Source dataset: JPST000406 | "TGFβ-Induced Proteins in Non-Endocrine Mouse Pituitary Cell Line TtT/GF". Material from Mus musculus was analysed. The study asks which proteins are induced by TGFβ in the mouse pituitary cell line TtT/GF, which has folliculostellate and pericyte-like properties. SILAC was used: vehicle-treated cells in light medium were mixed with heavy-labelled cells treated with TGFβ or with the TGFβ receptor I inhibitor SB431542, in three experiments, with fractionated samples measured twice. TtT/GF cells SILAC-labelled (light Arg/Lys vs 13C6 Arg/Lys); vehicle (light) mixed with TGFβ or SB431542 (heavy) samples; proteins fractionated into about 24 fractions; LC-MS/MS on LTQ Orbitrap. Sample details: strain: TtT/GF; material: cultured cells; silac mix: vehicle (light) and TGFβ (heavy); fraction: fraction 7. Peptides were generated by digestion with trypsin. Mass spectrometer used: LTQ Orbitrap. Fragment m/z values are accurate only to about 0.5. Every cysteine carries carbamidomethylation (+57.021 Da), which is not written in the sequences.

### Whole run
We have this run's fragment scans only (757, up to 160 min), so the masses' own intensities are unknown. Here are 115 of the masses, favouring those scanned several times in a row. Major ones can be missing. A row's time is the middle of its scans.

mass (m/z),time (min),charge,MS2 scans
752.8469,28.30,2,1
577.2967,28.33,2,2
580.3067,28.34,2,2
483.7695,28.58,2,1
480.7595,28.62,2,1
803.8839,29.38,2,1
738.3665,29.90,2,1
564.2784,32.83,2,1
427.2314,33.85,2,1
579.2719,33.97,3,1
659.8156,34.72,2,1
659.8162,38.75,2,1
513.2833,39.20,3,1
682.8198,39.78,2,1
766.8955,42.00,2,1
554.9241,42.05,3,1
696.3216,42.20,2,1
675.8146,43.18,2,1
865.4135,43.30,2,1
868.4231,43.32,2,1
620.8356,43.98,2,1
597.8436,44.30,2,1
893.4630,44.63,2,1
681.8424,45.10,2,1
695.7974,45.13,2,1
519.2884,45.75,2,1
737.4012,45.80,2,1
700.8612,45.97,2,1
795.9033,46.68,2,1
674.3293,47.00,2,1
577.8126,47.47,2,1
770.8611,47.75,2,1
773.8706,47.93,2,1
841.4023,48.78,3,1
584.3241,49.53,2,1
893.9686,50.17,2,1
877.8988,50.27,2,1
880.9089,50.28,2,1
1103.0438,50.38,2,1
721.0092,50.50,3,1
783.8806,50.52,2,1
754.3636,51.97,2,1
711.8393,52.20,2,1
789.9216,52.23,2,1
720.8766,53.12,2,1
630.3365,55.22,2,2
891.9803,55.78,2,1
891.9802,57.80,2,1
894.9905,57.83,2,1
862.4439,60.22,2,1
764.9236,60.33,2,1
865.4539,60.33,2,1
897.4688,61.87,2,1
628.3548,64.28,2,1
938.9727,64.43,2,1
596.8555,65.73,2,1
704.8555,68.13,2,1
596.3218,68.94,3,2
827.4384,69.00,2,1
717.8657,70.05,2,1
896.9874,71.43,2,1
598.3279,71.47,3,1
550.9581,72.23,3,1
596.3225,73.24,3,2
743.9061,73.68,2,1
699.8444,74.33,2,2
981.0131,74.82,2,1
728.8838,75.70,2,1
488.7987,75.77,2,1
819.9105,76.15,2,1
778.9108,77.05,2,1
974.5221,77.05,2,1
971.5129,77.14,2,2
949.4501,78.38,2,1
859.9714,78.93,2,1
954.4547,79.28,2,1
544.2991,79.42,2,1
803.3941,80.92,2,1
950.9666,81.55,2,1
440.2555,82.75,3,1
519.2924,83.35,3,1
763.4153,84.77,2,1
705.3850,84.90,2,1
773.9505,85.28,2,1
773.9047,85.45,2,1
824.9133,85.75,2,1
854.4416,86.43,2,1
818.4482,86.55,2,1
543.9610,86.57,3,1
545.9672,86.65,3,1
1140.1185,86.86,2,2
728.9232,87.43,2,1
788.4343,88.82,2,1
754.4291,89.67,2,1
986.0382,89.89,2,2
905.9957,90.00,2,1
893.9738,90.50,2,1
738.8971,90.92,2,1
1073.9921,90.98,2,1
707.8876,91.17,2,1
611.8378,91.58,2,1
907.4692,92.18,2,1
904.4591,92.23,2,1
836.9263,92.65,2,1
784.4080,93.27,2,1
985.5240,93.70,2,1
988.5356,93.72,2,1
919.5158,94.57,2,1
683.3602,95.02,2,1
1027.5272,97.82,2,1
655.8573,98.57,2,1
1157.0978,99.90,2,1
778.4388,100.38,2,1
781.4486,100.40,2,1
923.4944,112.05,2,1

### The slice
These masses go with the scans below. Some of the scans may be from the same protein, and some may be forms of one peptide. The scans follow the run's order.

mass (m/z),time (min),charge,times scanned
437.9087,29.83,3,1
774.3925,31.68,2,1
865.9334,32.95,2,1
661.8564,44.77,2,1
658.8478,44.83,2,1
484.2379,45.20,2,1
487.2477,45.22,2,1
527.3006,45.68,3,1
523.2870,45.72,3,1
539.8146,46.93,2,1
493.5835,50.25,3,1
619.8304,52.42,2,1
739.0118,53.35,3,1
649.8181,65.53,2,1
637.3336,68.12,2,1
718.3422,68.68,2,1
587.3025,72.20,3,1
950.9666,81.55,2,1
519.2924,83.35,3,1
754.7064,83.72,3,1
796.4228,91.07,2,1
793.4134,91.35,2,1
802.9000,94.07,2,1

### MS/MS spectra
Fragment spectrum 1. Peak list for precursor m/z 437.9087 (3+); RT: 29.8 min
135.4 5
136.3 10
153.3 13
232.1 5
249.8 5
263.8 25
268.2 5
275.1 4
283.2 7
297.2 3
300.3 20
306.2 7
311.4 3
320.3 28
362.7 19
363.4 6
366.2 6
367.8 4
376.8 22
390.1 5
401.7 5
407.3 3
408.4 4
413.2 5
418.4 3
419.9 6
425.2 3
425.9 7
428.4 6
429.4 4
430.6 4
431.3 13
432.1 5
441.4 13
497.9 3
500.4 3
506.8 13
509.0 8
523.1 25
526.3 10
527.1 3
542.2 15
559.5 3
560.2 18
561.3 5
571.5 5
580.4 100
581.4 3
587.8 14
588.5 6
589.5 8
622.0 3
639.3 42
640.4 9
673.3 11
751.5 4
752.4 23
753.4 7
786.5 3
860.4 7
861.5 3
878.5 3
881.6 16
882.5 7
Fragment ions:
m/z 153.3: y1
m/z 268.2: y2
m/z 431.3: y3
m/z 560.2: y4
m/z 673.3: y5
m/z 786.5: y6
m/z 506.8: y8^2
m/z 587.8: y9^2
m/z 300.3: b2
m/z 526.3: b4
m/z 263.8: b4^2
m/z 639.3: b5
m/z 320.3: b5^2
m/z 752.4: b6
m/z 376.8: b6^2
m/z 881.6: b7
m/z 441.4: b7^2
m/z 523.1: b8^2
m/z 580.4: b9^2
m/z 542.2: y4-H2O
m/z 283.2: b2-NH3
m/z 432.1: y3 M+1
m/z 527.1: b4 M+1
m/z 561.3: y4 M+1
m/z 640.4: b5 M+1
m/z 753.4: b6 M+1
m/z 882.5: b7 M+1
Candidate: HR[Label:13C(6)]PELIEYDK[Label:13C(6)] (0.99)
From: Alpha-actinin-4 (Actn4, P57780)

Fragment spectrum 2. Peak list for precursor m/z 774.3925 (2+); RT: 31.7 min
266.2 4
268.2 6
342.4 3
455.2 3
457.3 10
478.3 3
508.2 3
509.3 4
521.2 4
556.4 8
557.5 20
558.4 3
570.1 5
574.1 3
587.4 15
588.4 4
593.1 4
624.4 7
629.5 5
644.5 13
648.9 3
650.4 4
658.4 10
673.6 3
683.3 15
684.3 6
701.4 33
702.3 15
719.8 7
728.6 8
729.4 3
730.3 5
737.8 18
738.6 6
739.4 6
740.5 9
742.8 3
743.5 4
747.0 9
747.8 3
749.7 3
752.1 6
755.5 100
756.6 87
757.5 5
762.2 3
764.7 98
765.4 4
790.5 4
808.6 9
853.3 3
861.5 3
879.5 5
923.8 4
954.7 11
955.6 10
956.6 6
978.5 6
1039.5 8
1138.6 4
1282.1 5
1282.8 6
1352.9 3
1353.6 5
Fragment ions:
m/z 455.2: y5
m/z 740.5: y8
m/z 1039.5: y11
m/z 1138.6: y12
m/z 1282.8: y14
m/z 266.2: b3
m/z 509.3: b6
m/z 624.4: b7
m/z 808.6: b9
m/z 879.5: b10
m/z 978.5: b11
m/z 790.5: b9-H2O
m/z 861.5: b10-H2O
Candidate: GHAGSVDAIAVDSSGAK[Label:13C(6)] (0.90)
From: Ribosome biogenesis protein WDR12 (Wdr12, Q9JJA4)

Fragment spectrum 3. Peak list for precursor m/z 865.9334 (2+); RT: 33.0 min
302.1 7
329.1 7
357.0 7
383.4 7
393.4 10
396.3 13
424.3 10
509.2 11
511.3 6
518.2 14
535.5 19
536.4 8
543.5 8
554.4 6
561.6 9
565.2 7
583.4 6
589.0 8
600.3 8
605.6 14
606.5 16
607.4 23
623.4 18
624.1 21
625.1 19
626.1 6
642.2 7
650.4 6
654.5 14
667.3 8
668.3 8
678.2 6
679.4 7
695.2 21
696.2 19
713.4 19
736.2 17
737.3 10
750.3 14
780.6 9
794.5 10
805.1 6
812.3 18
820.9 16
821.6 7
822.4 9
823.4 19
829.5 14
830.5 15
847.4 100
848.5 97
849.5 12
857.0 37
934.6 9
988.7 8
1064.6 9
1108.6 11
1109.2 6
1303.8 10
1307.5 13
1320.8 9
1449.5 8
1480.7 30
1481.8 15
Fragment ions:
m/z 424.3: y4
m/z 623.4: y6
m/z 823.4: y8
m/z 1064.6: y10
m/z 1320.8: y12
m/z 1480.7: y13
m/z 667.3: b5
m/z 780.6: b6
m/z 1108.6: b9
m/z 1307.5: b11
m/z 654.5: b11^2
m/z 1449.5: b13
m/z 1303.8: y12-NH3
m/z 650.4: b5-NH3
m/z 383.4: a3
m/z 511.3: a4
m/z 857.0: p-H2O^2
m/z 1481.8: y13 M+1
Candidate: HLCQQLQAEQAAAEK[Label:13C(6)] (0.99)
From: Nuclear mitotic apparatus protein 1 (Numa1, E9Q7G0)

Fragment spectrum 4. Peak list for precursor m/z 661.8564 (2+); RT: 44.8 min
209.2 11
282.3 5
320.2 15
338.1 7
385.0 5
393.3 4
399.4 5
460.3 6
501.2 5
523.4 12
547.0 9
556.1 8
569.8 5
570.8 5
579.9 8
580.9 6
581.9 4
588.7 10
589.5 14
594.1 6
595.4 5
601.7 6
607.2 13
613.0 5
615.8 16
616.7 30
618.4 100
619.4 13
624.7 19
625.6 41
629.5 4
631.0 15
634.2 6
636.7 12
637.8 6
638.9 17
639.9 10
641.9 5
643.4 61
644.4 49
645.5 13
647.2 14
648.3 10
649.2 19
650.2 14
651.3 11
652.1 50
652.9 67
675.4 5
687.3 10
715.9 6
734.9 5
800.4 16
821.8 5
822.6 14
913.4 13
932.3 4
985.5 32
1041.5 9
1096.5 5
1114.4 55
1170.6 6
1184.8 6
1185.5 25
Fragment ions:
m/z 282.3: y2
m/z 523.4: y4
m/z 822.6: y7
m/z 985.5: y8
m/z 1114.4: y9
m/z 1185.5: y10
m/z 209.2: b2
m/z 338.1: b3
m/z 501.2: b4
m/z 687.3: b6
m/z 800.4: b7
m/z 913.4: b8
m/z 1041.5: b9
m/z 1170.6: b10
m/z 1096.5: y9-H2O
m/z 320.2: b3-H2O
m/z 652.9: p-H2O^2
Candidate: HAEYSVILQEK[Label:13C(6)] (0.99)
From: PHD finger protein 10 (Phf10, Q9D8M7)

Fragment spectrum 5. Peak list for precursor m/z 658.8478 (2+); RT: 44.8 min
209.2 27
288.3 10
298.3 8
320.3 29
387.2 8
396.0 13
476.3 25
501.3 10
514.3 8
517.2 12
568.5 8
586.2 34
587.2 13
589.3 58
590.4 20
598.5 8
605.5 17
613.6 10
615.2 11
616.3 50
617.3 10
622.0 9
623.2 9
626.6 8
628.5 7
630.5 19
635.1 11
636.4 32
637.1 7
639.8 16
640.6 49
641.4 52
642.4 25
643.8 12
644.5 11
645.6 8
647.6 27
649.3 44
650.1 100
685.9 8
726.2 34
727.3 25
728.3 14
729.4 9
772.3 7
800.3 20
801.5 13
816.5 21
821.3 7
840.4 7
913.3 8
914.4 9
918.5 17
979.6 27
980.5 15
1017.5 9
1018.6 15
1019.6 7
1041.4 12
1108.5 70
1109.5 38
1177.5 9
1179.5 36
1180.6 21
Compared with scan 4, this peptide measures about 6.02 Da lighter. Shared peaks include scan 4's b2, b4, b7, b8 and b9. Moved by the same mass: that scan's y4 to 517.2, y7 to 816.5, y8 to 979.6, y9 to 1108.5, y10 to 1179.5.
Fragment ions:
m/z 517.2: y4
m/z 630.5: y5
m/z 816.5: y7
m/z 979.6: y8
m/z 1108.5: y9
m/z 1179.5: y10
m/z 209.2: b2
m/z 501.3: b4
m/z 800.3: b7
m/z 913.3: b8
m/z 1041.4: b9
m/z 387.2: y3-NH3
m/z 320.3: b3-H2O
m/z 772.3: a7
m/z 650.1: p-H2O^2
m/z 801.5: b7 M+1
m/z 980.5: y8 M+1
m/z 1109.5: y9 M+1
m/z 1180.6: y10 M+1
Candidate: HAEYSVILQEK (0.99)
From: PHD finger protein 10 (Phf10, Q9D8M7)

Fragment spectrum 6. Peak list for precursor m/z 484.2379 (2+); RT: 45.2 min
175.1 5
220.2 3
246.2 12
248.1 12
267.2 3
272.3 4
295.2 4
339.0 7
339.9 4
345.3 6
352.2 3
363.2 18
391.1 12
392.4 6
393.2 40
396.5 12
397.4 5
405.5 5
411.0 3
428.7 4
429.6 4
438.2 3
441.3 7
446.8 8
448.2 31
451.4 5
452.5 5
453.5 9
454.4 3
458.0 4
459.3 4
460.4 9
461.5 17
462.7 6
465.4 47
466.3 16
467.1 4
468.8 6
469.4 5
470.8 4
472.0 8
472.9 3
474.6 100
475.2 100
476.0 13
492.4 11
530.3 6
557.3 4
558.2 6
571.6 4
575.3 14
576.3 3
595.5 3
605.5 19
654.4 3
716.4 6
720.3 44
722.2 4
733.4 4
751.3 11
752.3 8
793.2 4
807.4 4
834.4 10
Fragment ions:
m/z 175.1: y1
m/z 246.2: y2
m/z 393.2: y3
m/z 492.4: y4
m/z 605.5: y5
m/z 720.3: y6
m/z 807.4: y7
m/z 248.1: b2
m/z 363.2: b3
m/z 575.3: b5
m/z 722.2: b6
m/z 793.2: b7
m/z 557.3: b5-H2O
m/z 220.2: a2
m/z 475.2: p-H2O^2
m/z 576.3: b5 M+1
Candidate: CSDIVFAR (0.99)
From: Programmed cell death 6-interacting protein (Pdcd6ip, Q9WU78)

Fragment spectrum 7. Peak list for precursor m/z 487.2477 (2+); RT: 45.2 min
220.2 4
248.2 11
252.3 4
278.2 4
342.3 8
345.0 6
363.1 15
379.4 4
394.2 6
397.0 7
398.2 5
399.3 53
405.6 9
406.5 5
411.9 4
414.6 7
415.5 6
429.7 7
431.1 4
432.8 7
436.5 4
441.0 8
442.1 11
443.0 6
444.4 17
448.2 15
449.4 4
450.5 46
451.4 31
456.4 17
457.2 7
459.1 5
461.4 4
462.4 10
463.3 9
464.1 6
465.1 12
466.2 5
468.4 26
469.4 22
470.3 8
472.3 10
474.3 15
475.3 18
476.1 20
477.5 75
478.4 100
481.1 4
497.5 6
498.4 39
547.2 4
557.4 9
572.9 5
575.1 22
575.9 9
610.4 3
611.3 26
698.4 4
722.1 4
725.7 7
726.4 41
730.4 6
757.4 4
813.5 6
Relative to scan 6, the neutral mass is about 6.02 Da heavier. Shared peaks include scan 6's b2, b3 and b5. Moved by the same mass: scan 6's y2 to 252.3, y3 to 399.3, y4 to 498.4, y5 to 611.3, y6 to 726.4.
Fragment ions:
m/z 252.3: y2
m/z 399.3: y3
m/z 498.4: y4
m/z 611.3: y5
m/z 726.4: y6
m/z 813.5: y7
m/z 248.2: b2
m/z 363.1: b3
m/z 476.1: b4
m/z 575.1: b5
m/z 345.0: b3-H2O
m/z 557.4: b5-H2O
m/z 220.2: a2
m/z 478.4: p-H2O^2
Candidate: CSDIVFAR[Label:13C(6)] (0.99)
From: Programmed cell death 6-interacting protein (Pdcd6ip, Q9WU78)

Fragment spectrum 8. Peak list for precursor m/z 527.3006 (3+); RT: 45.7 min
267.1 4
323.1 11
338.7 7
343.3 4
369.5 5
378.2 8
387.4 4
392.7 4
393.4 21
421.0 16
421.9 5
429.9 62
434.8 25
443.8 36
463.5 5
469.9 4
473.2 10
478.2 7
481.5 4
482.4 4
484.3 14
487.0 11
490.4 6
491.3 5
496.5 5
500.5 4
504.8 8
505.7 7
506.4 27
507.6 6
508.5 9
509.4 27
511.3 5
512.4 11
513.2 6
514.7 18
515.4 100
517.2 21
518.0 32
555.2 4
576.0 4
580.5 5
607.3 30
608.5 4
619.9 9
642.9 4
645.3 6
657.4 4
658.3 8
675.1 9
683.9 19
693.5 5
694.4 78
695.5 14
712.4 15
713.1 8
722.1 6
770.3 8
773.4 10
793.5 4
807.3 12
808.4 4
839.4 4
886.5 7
Fragment ions:
m/z 393.4: y3
m/z 506.4: y4
m/z 607.3: y5
m/z 694.4: y6
m/z 657.4: y12^2
m/z 722.1: y13^2
m/z 267.1: b2
m/z 645.3: b5
m/z 323.1: b5^2
m/z 773.4: b7
m/z 387.4: b7^2
m/z 886.5: b8
m/z 443.8: b8^2
m/z 429.9: b12^3
m/z 512.4: b4-H2O
m/z 378.2: b7-H2O^2
m/z 434.8: b8-H2O^2
m/z 695.5: y6 M+1
Candidate: HEK[Label:13C(6)]EDGAISTIVLR[Label:13C(6)] (0.99)
From: T-complex protein 1 subunit theta (Cct8, P42932)

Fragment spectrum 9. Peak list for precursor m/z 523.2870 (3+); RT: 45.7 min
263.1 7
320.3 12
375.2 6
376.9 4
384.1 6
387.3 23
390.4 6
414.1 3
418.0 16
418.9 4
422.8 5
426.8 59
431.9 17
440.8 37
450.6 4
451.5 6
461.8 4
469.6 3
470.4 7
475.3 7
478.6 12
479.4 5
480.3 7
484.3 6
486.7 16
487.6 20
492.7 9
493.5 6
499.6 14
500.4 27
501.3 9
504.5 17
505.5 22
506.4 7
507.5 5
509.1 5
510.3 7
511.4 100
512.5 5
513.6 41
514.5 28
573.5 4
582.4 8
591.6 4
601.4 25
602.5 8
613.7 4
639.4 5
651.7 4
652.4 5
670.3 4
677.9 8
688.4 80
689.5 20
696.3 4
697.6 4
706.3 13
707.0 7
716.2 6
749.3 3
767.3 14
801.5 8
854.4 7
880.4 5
Fragment ions:
m/z 387.3: y3
m/z 500.4: y4
m/z 601.4: y5
m/z 688.4: y6
m/z 801.5: y7
m/z 639.4: b5
m/z 320.3: b5^2
m/z 696.3: b6
m/z 767.3: b7
m/z 384.1: b7^2
m/z 880.4: b8
m/z 440.8: b8^2
m/z 484.3: b9^2
m/z 749.3: b7-H2O
m/z 431.9: b8-H2O^2
m/z 501.3: y4 M+1
m/z 602.5: y5 M+1
m/z 689.5: y6 M+1
Candidate: HEKEDGAISTIVLR (0.99)
From: T-complex protein 1 subunit theta (Cct8, P42932)

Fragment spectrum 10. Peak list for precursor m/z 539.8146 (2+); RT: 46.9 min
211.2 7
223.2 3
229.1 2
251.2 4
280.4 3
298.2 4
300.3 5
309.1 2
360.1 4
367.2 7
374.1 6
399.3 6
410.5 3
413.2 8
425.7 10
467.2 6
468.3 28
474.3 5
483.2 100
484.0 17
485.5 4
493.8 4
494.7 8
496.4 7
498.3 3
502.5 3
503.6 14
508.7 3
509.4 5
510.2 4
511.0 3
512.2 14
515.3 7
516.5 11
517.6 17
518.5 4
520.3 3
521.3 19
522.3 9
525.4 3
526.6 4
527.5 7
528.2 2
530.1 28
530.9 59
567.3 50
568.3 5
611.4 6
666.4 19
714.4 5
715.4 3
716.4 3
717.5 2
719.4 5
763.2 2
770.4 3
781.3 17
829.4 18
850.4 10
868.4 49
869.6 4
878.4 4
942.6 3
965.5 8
Fragment ions:
m/z 367.2: y3
m/z 468.3: y4
m/z 567.3: y5
m/z 666.4: y6
m/z 868.4: y8
m/z 965.5: y9
m/z 483.2: y9^2
m/z 211.2: b2
m/z 298.2: b3
m/z 413.2: b4
m/z 512.2: b5
m/z 611.4: b6
m/z 850.4: y8-H2O
m/z 425.7: y8-H2O^2
m/z 781.3: y7 or b8-H2O
m/z 530.9: p-H2O^2
m/z 568.3: y5 M+1
m/z 869.6: y8 M+1
Candidate: LPSDVVTSVR[Label:13C(6)] (0.99)
From: Ornithine aminotransferase, mitochondrial (Oat, P29758)

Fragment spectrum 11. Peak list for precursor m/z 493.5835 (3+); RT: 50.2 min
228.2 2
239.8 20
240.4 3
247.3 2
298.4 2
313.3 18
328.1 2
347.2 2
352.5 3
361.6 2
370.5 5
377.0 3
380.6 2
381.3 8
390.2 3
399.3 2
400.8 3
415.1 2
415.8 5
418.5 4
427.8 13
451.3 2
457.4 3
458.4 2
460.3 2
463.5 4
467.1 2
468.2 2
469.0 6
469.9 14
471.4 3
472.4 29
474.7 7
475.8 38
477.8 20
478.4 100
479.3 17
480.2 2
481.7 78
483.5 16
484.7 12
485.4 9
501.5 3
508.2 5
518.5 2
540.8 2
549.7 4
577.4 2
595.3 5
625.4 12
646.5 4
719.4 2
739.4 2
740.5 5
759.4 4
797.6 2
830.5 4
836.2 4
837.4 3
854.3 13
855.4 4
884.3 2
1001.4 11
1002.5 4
Fragment ions:
m/z 381.3: y3
m/z 478.4: y4
m/z 239.8: y4^2
m/z 625.4: y5
m/z 313.3: y5^2
m/z 740.5: y6
m/z 797.6: y7
m/z 399.3: y7^2
m/z 508.2: b4
m/z 595.3: b5
m/z 739.4: b7
m/z 854.3: b8
m/z 427.8: b8^2
m/z 1001.4: b9
m/z 479.3: y4 M+1
m/z 855.4: b8 M+1
m/z 1002.5: b9 M+1
Candidate: EHQISSGDFPSLR[Label:13C(6)] (0.99)
From: EH domain-containing protein 1 (Ehd1, Q9WVK4)

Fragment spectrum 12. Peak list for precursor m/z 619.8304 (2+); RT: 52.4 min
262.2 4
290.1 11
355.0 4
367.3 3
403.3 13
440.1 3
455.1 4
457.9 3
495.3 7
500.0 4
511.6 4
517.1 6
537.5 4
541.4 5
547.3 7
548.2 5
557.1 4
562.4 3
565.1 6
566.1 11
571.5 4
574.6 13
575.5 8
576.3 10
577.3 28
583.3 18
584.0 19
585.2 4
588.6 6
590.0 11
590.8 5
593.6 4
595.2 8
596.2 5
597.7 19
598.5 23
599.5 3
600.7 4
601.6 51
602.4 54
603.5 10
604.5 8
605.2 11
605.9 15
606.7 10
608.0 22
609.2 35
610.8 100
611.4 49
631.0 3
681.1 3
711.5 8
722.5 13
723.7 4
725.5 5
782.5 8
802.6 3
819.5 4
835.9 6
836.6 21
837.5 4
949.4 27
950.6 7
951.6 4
Fragment ions:
m/z 367.3: y3
m/z 495.3: y5
m/z 609.2: y6
m/z 722.5: y7
m/z 836.6: y8
m/z 949.4: y9
m/z 290.1: b2
m/z 403.3: b3
m/z 517.1: b4
m/z 819.5: y8-NH3
m/z 610.8: p-H2O^2
m/z 723.7: y7 M+1
m/z 837.5: y8 M+1
m/z 950.6: y9 M+1
Candidate: CEININGATLK[Label:13C(6)] (0.99)
From: Fibrillin-1 (Fbn1, Q61554)

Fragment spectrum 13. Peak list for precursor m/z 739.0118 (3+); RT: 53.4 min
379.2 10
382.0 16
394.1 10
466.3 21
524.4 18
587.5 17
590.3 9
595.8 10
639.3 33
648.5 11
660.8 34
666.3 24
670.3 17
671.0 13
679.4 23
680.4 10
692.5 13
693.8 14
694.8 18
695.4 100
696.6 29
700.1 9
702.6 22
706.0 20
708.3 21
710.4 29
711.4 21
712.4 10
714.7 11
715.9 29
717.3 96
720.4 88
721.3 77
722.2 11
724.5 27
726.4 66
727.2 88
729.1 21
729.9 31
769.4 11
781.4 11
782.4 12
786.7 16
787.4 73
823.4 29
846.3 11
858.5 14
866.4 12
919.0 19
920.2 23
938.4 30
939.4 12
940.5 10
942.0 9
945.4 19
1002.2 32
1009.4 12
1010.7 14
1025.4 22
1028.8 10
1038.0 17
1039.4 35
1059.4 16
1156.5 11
Fragment ions:
m/z 379.2: y3
m/z 466.3: y4
m/z 787.4: y7
m/z 858.5: y8
m/z 945.4: y9
m/z 1059.4: y10
m/z 595.8: y11^2
m/z 639.3: y12^2
m/z 1039.4: y19^2
m/z 710.4: b6
m/z 823.4: b7
m/z 938.4: b8
m/z 1025.4: b9
m/z 1156.5: b10
m/z 679.4: b12^2
m/z 919.0: b17^2
m/z 769.4: y7-H2O
m/z 670.3: b12-H2O^2
m/z 706.0: b13-H2O^2
m/z 939.4: b8 M+1
Candidate: HGTDLWIDSMNSAPSHSPEK[Label:13C(6)] (0.99)
From: ADP-ribosylation factor GTPase-activating protein 2 (Arfgap2, Q99K28)

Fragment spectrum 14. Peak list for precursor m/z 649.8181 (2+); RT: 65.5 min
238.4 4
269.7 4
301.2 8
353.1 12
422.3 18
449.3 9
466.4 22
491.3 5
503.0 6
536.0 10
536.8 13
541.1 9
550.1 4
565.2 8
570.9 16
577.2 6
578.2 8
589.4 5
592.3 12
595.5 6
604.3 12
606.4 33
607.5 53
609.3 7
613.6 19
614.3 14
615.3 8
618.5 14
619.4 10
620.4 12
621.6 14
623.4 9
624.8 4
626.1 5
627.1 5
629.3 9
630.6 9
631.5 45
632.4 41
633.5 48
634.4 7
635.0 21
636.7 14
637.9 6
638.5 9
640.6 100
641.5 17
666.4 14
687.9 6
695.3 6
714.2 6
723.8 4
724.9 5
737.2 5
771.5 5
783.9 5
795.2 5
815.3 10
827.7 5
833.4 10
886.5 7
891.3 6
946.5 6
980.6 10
Fragment ions:
m/z 353.1: y3
m/z 466.4: y4
m/z 666.4: y6
m/z 980.6: y8
m/z 570.9: y9^2
m/z 621.6: y10^2
m/z 833.4: b7
m/z 946.5: b8
m/z 449.3: y4-NH3
m/z 815.3: b7-H2O
m/z 640.6: p-H2O^2
Candidate: GTCWQTVIDGR[Label:13C(6)] (0.99)
From: Fibrillin-1 (Fbn1, Q61554)

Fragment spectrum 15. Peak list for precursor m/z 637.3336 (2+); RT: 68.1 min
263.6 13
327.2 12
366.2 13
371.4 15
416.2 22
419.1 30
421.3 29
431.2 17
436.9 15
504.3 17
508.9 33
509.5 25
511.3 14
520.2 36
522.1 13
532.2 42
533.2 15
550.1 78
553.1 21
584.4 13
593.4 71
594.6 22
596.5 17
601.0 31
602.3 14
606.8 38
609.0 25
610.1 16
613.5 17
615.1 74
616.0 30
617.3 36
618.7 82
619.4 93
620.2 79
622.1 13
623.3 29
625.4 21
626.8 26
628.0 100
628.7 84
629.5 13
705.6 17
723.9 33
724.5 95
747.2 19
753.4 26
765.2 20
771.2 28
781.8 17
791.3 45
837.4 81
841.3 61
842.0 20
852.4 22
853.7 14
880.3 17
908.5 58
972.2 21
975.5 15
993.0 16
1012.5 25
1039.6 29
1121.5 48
Fragment ions:
m/z 724.5: y6
m/z 837.4: y7
m/z 908.5: y8
m/z 1039.6: y9
m/z 520.2: y9^2
m/z 366.2: b3
m/z 436.9: b4
m/z 550.1: b5
m/z 765.2: b7
m/z 880.3: b8
m/z 1121.5: b10
m/z 532.2: b5-H2O
m/z 747.2: b7-H2O
m/z 975.5: b9-H2O
m/z 419.1: b4-H2O or y7^2
m/z 628.0: p-H2O^2
m/z 533.2: b5-H2O M+1
Candidate: SFMALSQDIQK[Label:13C(6)] (0.99)
From: Caprin-1 (Caprin1, Q60865)

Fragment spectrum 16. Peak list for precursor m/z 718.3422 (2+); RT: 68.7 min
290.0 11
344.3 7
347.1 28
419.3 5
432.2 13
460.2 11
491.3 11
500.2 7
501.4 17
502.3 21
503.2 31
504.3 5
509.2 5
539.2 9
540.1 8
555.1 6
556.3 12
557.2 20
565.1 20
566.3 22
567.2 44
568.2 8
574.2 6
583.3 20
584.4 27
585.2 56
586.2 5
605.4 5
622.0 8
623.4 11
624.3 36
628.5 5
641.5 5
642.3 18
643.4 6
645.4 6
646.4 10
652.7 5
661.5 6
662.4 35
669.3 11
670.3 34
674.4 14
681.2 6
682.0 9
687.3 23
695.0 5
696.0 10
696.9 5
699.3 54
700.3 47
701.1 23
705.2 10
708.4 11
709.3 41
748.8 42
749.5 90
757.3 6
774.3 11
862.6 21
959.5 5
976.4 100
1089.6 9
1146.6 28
Fragment ions:
m/z 344.3: y2
m/z 491.3: y3
m/z 605.4: y4
m/z 662.4: y5
m/z 749.5: y6
m/z 862.6: y7
m/z 976.4: y8
m/z 1089.6: y9
m/z 1146.6: y10
m/z 290.0: b2
m/z 347.1: b3
m/z 460.2: b4
m/z 574.2: b5
m/z 687.3: b6
m/z 774.3: b7
m/z 645.4: y5-NH3
m/z 959.5: y8-NH3
m/z 556.3: b5-H2O
m/z 557.2: b5-NH3
m/z 669.3: b6-H2O
m/z 670.3: b6-NH3
m/z 757.3: b7-NH3
m/z 432.2: a4
m/z 709.3: p-H2O^2
Candidate: CEGINISGNFYR[Label:13C(6)] (0.99)
From: Large ribosomal subunit protein uL13 (Rpl13a, P19253)

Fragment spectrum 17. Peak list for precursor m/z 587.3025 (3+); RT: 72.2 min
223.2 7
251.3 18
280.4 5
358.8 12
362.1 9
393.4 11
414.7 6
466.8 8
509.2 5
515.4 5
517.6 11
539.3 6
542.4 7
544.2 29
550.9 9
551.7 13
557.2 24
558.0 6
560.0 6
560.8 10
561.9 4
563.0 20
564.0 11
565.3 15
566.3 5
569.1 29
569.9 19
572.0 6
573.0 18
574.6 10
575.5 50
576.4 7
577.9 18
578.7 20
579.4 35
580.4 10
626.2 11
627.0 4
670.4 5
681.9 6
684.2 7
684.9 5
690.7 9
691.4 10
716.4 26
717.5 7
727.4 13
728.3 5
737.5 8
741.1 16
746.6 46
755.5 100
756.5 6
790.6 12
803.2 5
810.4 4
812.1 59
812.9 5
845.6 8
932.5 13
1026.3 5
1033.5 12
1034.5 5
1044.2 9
Fragment ions:
m/z 280.4: y2
m/z 393.4: y3
m/z 579.4: y4
m/z 716.4: y5
m/z 358.8: y5^2
m/z 845.6: y6
m/z 932.5: y7
m/z 466.8: y7^2
m/z 1033.5: y8
m/z 517.6: y8^2
m/z 626.2: y10^2
m/z 690.7: y11^2
m/z 755.5: y12^2
m/z 812.1: y13^2
m/z 251.3: b2
m/z 509.2: b4
m/z 727.4: b6
m/z 414.7: b7^2
m/z 741.1: b12^2
m/z 790.6: b13^2
m/z 681.9: y11-H2O^2
m/z 746.6: y12-H2O^2
m/z 362.1: b3-H2O
m/z 810.4: b7-H2O
m/z 223.2: a2
m/z 717.5: y5 M+1
m/z 728.3: b6 M+1
m/z 1034.5: y8 M+1
Candidate: HLEEAFTSEHWLVR[Label:13C(6)] (0.99)
From: Dolichyl-diphosphooligosaccharide--protein glycosyltransferase subunit STT3B (Stt3b, Q3TDQ1)

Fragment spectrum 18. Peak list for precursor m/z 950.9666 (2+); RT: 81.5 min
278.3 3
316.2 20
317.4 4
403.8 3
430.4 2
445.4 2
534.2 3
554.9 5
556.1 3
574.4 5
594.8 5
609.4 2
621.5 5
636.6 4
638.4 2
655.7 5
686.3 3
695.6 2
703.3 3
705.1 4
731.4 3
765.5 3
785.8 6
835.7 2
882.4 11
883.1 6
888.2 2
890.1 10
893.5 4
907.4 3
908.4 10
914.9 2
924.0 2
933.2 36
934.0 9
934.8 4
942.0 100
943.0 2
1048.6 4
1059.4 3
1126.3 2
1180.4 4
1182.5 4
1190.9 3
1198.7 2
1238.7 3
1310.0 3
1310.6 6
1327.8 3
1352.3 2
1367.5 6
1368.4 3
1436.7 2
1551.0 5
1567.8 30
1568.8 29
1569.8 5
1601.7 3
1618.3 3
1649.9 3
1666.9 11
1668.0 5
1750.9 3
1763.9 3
Fragment ions:
m/z 430.4: y3
m/z 574.4: y5
m/z 703.3: y6
m/z 1238.7: y10
m/z 1567.8: y13
m/z 1666.9: y14
m/z 1763.9: y15
m/z 882.4: y15^2
m/z 1198.7: b10
m/z 1327.8: b11
m/z 686.3: y6-NH3
m/z 1649.9: y14-NH3
m/z 316.2: b3-H2O
m/z 1310.6: b11-NH3
m/z 942.0: p-H2O^2
m/z 1568.8: y13 M+1
m/z 1668.0: y14 M+1
Candidate: HPVSLEQYLMEGSYNK[Label:13C(6)] (0.99)
From: 26S proteasome non-ATPase regulatory subunit 8 (Psmd8, Q9CX56)

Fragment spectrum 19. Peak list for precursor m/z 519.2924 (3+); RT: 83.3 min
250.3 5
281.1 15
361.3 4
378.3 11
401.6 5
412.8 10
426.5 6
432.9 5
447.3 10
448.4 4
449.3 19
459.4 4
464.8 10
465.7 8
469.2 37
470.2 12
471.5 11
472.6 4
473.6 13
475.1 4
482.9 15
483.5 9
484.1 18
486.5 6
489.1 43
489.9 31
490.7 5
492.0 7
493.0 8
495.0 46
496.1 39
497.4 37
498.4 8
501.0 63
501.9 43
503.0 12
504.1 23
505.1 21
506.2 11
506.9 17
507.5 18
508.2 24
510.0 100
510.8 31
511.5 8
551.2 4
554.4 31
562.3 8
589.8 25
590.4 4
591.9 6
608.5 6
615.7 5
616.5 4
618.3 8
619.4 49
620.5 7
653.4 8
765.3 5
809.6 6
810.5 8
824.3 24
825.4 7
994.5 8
Fragment ions:
m/z 250.3: y2
m/z 378.3: y3
m/z 449.3: y4
m/z 562.3: y5
m/z 619.4: y6
m/z 824.3: b7
m/z 412.8: b7^2
m/z 469.2: b8^2
m/z 994.5: b9
m/z 554.4: b10^2
m/z 589.8: b11^2
m/z 361.3: y3-NH3
m/z 620.5: y6 M+1
m/z 825.4: b7 M+1
Candidate: HPELFEALGIAQPK[Label:13C(6)] (0.65)
From: 26S proteasome regulatory subunit 8 (Psmc5, P62196), if the peptide is right

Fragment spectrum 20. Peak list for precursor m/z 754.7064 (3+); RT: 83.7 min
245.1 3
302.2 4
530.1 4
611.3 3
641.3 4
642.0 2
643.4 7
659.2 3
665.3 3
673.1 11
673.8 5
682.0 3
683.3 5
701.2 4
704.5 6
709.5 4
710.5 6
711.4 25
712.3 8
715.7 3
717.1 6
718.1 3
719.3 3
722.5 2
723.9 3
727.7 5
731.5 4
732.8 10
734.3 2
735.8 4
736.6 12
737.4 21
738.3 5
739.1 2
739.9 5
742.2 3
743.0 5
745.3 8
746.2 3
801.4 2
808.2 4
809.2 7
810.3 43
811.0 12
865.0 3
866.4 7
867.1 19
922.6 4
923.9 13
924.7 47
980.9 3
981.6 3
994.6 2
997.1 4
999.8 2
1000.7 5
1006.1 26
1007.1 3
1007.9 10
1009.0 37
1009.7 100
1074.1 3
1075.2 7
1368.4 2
Fragment ions:
m/z 704.5: y13^2
m/z 810.3: y15^2
m/z 867.1: y16^2
m/z 924.7: y17^2
m/z 980.9: y18^2
m/z 1009.7: y19^2
m/z 1075.2: y20^2
m/z 245.1: b2
m/z 302.2: b3
m/z 530.1: b5
m/z 643.4: b6
m/z 1006.1: b19^2
m/z 711.4: y20-H2O^3 or y20-NH3^3
Candidate: IMGLDLPDGGHLTHGYMSDVK[Label:13C(6)] (0.90)
From: Serine hydroxymethyltransferase, mitochondrial (Shmt2, Q9CZN7)

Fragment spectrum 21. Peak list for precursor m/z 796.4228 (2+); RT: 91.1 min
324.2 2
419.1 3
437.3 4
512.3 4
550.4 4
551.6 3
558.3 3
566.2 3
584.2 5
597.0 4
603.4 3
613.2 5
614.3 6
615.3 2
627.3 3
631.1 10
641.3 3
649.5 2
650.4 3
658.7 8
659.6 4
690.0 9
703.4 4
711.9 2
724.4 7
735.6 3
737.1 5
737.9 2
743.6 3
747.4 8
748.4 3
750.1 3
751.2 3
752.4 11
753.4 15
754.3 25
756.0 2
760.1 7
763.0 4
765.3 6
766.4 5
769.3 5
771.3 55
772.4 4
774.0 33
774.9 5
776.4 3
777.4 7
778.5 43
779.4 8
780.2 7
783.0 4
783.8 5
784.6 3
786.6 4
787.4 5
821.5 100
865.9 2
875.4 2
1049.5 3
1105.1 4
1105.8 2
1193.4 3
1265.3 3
Fragment ions:
m/z 512.3: y4
m/z 627.3: y5
m/z 724.4: y6
m/z 821.5: y7
m/z 1105.8: y10
m/z 690.0: y12^2
m/z 771.3: b7
m/z 641.3: b6-NH3
m/z 753.4: b7-H2O
m/z 754.3: b7-NH3
m/z 772.4: b7 M+1
Candidate: NVLCGNIPPDLFAR[Label:13C(6)] (0.99)
From: Transcription elongation factor A protein 1 (Tcea1, P10711)

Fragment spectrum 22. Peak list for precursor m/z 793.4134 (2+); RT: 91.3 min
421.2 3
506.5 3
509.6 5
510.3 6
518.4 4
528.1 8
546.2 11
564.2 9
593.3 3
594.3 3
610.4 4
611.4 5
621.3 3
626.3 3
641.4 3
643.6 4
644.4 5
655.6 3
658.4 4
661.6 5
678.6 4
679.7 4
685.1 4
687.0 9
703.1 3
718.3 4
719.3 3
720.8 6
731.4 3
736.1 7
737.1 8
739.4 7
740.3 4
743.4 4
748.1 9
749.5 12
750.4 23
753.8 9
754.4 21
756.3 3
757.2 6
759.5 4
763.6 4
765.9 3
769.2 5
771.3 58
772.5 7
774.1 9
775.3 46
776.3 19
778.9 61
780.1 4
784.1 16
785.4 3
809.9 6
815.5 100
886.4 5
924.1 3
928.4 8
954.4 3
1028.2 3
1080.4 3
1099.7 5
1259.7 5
Against scan 21, this peptide measures about 6.02 Da lighter. Recurring here: scan 21's b7. Moved by the same mass, divided by the ion's charge: scan 21's y5 to 621.3, y6 to 718.3, y7 to 815.5, y12^2 to 687.0.
Fragment ions:
m/z 621.3: y5
m/z 718.3: y6
m/z 815.5: y7
m/z 928.4: y8
m/z 687.0: y12^2
m/z 771.3: b7
m/z 1080.4: b10
m/z 754.4: b7-NH3
m/z 784.1: p-H2O^2
m/z 772.5: b7 M+1
Candidate: NVLCGNIPPDLFAR (0.99)
From: Transcription elongation factor A protein 1 (Tcea1, P10711)

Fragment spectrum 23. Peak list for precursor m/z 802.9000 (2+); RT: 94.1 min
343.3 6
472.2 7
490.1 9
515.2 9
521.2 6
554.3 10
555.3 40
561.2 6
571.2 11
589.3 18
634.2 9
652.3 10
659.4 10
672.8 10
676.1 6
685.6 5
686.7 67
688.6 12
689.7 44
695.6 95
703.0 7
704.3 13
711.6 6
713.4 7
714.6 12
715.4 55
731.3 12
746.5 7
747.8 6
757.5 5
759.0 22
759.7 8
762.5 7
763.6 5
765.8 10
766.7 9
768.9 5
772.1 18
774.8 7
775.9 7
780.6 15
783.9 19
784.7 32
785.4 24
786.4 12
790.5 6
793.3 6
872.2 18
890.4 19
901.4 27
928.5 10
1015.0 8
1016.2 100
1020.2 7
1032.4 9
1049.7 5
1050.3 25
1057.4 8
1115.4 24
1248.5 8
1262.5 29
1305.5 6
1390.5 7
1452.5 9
Fragment ions:
m/z 555.3: y5
m/z 715.4: y6
m/z 901.4: y7
m/z 1016.2: y8
m/z 1115.4: y9
m/z 1262.5: y10
m/z 1390.5: y11
m/z 695.6: y11^2
m/z 490.1: b4
m/z 589.3: b5
m/z 704.3: b6
m/z 890.4: b7
m/z 1050.3: b8
m/z 1248.5: b10
m/z 1305.5: b11
m/z 1452.5: b12
m/z 472.2: b4-H2O
m/z 571.2: b5-H2O
m/z 1032.4: b8-H2O
m/z 561.2: a5
Candidate: TIQFVDWCPTGFK[Label:13C(6)] (0.99)
From: Tubulin alpha-1A chain (Tuba1a, P68369) (or a close relative)

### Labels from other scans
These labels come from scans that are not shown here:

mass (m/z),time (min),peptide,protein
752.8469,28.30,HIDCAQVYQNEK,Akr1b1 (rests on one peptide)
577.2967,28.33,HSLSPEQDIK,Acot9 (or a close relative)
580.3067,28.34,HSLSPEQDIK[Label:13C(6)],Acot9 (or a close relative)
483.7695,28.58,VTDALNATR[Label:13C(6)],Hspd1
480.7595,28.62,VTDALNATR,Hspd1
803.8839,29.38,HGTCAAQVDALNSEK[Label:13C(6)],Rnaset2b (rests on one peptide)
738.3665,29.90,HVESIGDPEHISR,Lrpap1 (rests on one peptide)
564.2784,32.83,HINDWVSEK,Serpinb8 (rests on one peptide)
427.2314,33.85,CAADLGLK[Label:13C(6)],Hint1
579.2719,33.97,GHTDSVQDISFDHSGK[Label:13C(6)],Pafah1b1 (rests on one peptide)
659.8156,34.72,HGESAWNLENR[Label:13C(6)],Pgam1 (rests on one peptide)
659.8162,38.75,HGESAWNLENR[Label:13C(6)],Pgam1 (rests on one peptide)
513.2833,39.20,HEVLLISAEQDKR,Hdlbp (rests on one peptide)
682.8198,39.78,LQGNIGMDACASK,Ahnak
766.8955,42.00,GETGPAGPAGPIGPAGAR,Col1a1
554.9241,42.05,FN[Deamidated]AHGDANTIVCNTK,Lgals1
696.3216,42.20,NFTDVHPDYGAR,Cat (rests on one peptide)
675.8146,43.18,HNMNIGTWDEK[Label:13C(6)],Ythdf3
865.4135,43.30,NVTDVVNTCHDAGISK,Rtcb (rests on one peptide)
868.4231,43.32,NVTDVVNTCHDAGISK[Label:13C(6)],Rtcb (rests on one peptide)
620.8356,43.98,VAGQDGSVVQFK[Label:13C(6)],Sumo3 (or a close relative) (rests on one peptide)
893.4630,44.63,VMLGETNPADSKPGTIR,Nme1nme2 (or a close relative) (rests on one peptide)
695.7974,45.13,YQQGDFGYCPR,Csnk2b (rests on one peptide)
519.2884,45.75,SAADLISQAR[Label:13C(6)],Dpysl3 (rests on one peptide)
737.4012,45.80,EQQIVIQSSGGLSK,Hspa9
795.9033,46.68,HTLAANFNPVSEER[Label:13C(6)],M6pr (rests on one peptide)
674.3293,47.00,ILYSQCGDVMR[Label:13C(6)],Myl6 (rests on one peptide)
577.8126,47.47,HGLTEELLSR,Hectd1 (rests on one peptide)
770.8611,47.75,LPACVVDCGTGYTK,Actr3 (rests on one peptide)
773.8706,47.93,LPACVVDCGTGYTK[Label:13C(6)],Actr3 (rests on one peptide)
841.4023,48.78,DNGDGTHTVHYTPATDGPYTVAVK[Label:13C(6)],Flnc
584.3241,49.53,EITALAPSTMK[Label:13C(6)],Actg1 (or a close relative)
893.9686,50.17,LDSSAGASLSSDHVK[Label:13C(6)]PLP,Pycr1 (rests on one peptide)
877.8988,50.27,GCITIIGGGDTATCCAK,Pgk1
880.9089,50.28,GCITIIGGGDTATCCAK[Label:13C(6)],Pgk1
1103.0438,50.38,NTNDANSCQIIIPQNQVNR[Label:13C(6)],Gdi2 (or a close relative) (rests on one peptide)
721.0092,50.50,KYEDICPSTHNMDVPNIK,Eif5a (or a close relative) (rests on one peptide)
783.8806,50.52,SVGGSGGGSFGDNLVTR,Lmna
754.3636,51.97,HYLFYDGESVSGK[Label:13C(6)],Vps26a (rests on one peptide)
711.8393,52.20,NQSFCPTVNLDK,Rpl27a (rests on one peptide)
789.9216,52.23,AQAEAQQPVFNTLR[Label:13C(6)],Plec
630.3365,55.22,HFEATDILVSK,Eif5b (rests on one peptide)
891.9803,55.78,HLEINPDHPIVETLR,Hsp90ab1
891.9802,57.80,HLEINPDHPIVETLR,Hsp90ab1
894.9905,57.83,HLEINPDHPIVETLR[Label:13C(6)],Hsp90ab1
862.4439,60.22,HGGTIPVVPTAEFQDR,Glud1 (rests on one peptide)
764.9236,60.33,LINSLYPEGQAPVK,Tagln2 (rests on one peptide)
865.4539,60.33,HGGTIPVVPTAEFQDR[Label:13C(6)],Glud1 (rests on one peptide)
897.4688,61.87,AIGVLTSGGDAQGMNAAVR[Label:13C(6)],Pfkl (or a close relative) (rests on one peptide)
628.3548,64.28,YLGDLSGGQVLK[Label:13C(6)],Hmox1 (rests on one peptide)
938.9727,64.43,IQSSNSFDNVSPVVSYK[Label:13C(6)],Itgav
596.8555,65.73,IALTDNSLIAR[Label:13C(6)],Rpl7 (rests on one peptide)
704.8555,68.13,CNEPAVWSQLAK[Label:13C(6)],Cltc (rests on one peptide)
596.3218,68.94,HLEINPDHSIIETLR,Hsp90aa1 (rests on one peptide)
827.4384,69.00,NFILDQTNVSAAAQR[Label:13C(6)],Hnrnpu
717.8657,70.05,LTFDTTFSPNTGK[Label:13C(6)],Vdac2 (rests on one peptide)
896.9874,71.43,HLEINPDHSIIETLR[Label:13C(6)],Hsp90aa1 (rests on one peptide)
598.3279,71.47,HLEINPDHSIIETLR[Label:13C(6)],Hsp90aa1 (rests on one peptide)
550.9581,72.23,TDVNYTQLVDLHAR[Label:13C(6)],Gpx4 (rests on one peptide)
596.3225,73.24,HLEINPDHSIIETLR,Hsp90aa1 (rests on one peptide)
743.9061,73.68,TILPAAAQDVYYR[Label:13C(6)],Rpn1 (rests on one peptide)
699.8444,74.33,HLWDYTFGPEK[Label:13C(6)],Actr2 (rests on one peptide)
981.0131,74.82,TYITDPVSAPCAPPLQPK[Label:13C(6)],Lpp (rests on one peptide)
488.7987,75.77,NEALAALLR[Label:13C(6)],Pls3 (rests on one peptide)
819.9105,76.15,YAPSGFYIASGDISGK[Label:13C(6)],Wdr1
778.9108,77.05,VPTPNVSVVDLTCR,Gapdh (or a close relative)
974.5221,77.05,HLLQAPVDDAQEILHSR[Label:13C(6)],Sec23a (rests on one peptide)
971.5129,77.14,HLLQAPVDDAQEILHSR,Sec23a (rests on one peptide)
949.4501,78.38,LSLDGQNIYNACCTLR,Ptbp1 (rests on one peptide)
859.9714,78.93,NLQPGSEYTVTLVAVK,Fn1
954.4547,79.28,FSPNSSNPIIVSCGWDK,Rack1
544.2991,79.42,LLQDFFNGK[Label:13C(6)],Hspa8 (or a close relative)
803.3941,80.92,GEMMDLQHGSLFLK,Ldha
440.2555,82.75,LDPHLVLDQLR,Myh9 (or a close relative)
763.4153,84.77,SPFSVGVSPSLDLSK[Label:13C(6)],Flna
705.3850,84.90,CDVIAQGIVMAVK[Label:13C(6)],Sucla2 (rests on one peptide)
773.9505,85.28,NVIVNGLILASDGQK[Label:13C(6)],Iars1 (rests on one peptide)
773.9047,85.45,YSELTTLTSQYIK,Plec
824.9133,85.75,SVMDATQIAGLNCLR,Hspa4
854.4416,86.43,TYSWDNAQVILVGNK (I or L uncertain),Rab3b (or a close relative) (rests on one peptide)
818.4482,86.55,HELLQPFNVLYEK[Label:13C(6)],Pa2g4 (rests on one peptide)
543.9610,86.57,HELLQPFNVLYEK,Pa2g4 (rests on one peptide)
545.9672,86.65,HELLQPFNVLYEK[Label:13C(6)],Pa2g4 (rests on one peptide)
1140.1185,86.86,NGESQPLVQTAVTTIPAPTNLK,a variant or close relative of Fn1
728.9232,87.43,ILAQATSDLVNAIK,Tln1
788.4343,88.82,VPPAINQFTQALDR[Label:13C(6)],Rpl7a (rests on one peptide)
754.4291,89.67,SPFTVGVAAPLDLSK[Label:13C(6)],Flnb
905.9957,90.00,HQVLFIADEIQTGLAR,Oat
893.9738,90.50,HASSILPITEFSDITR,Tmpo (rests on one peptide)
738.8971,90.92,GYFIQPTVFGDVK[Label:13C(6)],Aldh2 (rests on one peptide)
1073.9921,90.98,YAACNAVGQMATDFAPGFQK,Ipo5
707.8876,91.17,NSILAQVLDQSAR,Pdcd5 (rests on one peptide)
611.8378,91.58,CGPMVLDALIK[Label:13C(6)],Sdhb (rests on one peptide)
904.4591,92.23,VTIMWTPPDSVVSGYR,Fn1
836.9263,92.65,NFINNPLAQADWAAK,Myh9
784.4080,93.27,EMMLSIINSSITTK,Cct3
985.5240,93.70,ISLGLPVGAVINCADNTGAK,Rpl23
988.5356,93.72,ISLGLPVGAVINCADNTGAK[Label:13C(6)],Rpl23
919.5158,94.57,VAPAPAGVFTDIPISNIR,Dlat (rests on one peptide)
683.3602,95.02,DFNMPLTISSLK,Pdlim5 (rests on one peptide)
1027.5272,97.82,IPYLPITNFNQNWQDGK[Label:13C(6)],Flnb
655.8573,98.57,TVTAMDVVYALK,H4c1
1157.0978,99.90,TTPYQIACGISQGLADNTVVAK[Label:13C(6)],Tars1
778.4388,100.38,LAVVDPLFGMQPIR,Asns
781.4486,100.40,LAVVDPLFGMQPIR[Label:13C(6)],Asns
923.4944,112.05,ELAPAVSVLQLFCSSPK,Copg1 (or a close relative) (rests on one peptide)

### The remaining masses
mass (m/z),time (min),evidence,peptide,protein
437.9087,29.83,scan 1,HR[Label:13C(6)]PELIEYDK[Label:13C(6)],Actn4
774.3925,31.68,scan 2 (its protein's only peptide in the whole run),GHAGSVDAIAVDSSGAK[Label:13C(6)],Wdr12 (rests on one peptide)
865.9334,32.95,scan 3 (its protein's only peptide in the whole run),HLCQQLQAEQAAAEK[Label:13C(6)],Numa1 (rests on one peptide)
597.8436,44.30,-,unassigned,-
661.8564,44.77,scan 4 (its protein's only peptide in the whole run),HAEYSVILQEK[Label:13C(6)],Phf10 (rests on one peptide)
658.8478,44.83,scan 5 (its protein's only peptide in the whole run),HAEYSVILQEK,Phf10 (rests on one peptide)
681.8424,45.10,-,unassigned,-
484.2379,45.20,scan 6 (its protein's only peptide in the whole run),CSDIVFAR,Pdcd6ip (rests on one peptide)
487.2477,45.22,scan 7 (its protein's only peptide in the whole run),CSDIVFAR[Label:13C(6)],Pdcd6ip (rests on one peptide)
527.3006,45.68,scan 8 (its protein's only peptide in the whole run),HEK[Label:13C(6)]EDGAISTIVLR[Label:13C(6)],Cct8 (rests on one peptide)
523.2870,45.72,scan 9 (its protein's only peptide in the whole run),HEKEDGAISTIVLR,Cct8 (rests on one peptide)
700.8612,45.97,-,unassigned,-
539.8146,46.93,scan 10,LPSDVVTSVR[Label:13C(6)],Oat
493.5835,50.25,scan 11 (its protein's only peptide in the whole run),EHQISSGDFPSLR[Label:13C(6)],Ehd1 (rests on one peptide)
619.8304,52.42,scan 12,CEININGATLK[Label:13C(6)],Fbn1
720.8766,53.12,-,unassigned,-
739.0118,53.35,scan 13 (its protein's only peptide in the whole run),HGTDLWIDSMNSAPSHSPEK[Label:13C(6)],Arfgap2 (rests on one peptide)
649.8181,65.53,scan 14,GTCWQTVIDGR[Label:13C(6)],Fbn1
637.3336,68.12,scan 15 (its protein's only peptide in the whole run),SFMALSQDIQK[Label:13C(6)],Caprin1 (rests on one peptide)
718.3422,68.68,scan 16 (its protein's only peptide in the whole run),CEGINISGNFYR[Label:13C(6)],Rpl13a (rests on one peptide)
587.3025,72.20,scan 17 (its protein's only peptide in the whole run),HLEEAFTSEHWLVR[Label:13C(6)],Stt3b (rests on one peptide)
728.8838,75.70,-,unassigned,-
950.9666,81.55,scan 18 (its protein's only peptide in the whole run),HPVSLEQYLMEGSYNK[Label:13C(6)],Psmd8 (rests on one peptide)
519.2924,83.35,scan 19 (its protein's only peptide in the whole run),HPELFEALGIAQPK[Label:13C(6)] (uncertain),"Psmc5, if the peptide is right (rests on one peptide)"
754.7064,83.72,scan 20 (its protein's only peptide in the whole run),IMGLDLPDGGHLTHGYMSDVK[Label:13C(6)],Shmt2 (rests on one peptide)
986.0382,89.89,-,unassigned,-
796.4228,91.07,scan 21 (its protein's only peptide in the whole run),NVLCGNIPPDLFAR[Label:13C(6)],Tcea1 (rests on one peptide)
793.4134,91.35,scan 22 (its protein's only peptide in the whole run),NVLCGNIPPDLFAR,Tcea1 (rests on one peptide)
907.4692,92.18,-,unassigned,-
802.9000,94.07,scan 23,TIQFVDWCPTGFK[Label:13C(6)],Tuba1a (or a close relative)

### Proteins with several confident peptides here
- Scans 12 and 14: 2 peptides of Fibrillin-1 (Fbn1, Q61554). These scans cover residues 853-874 of its 2873 residues.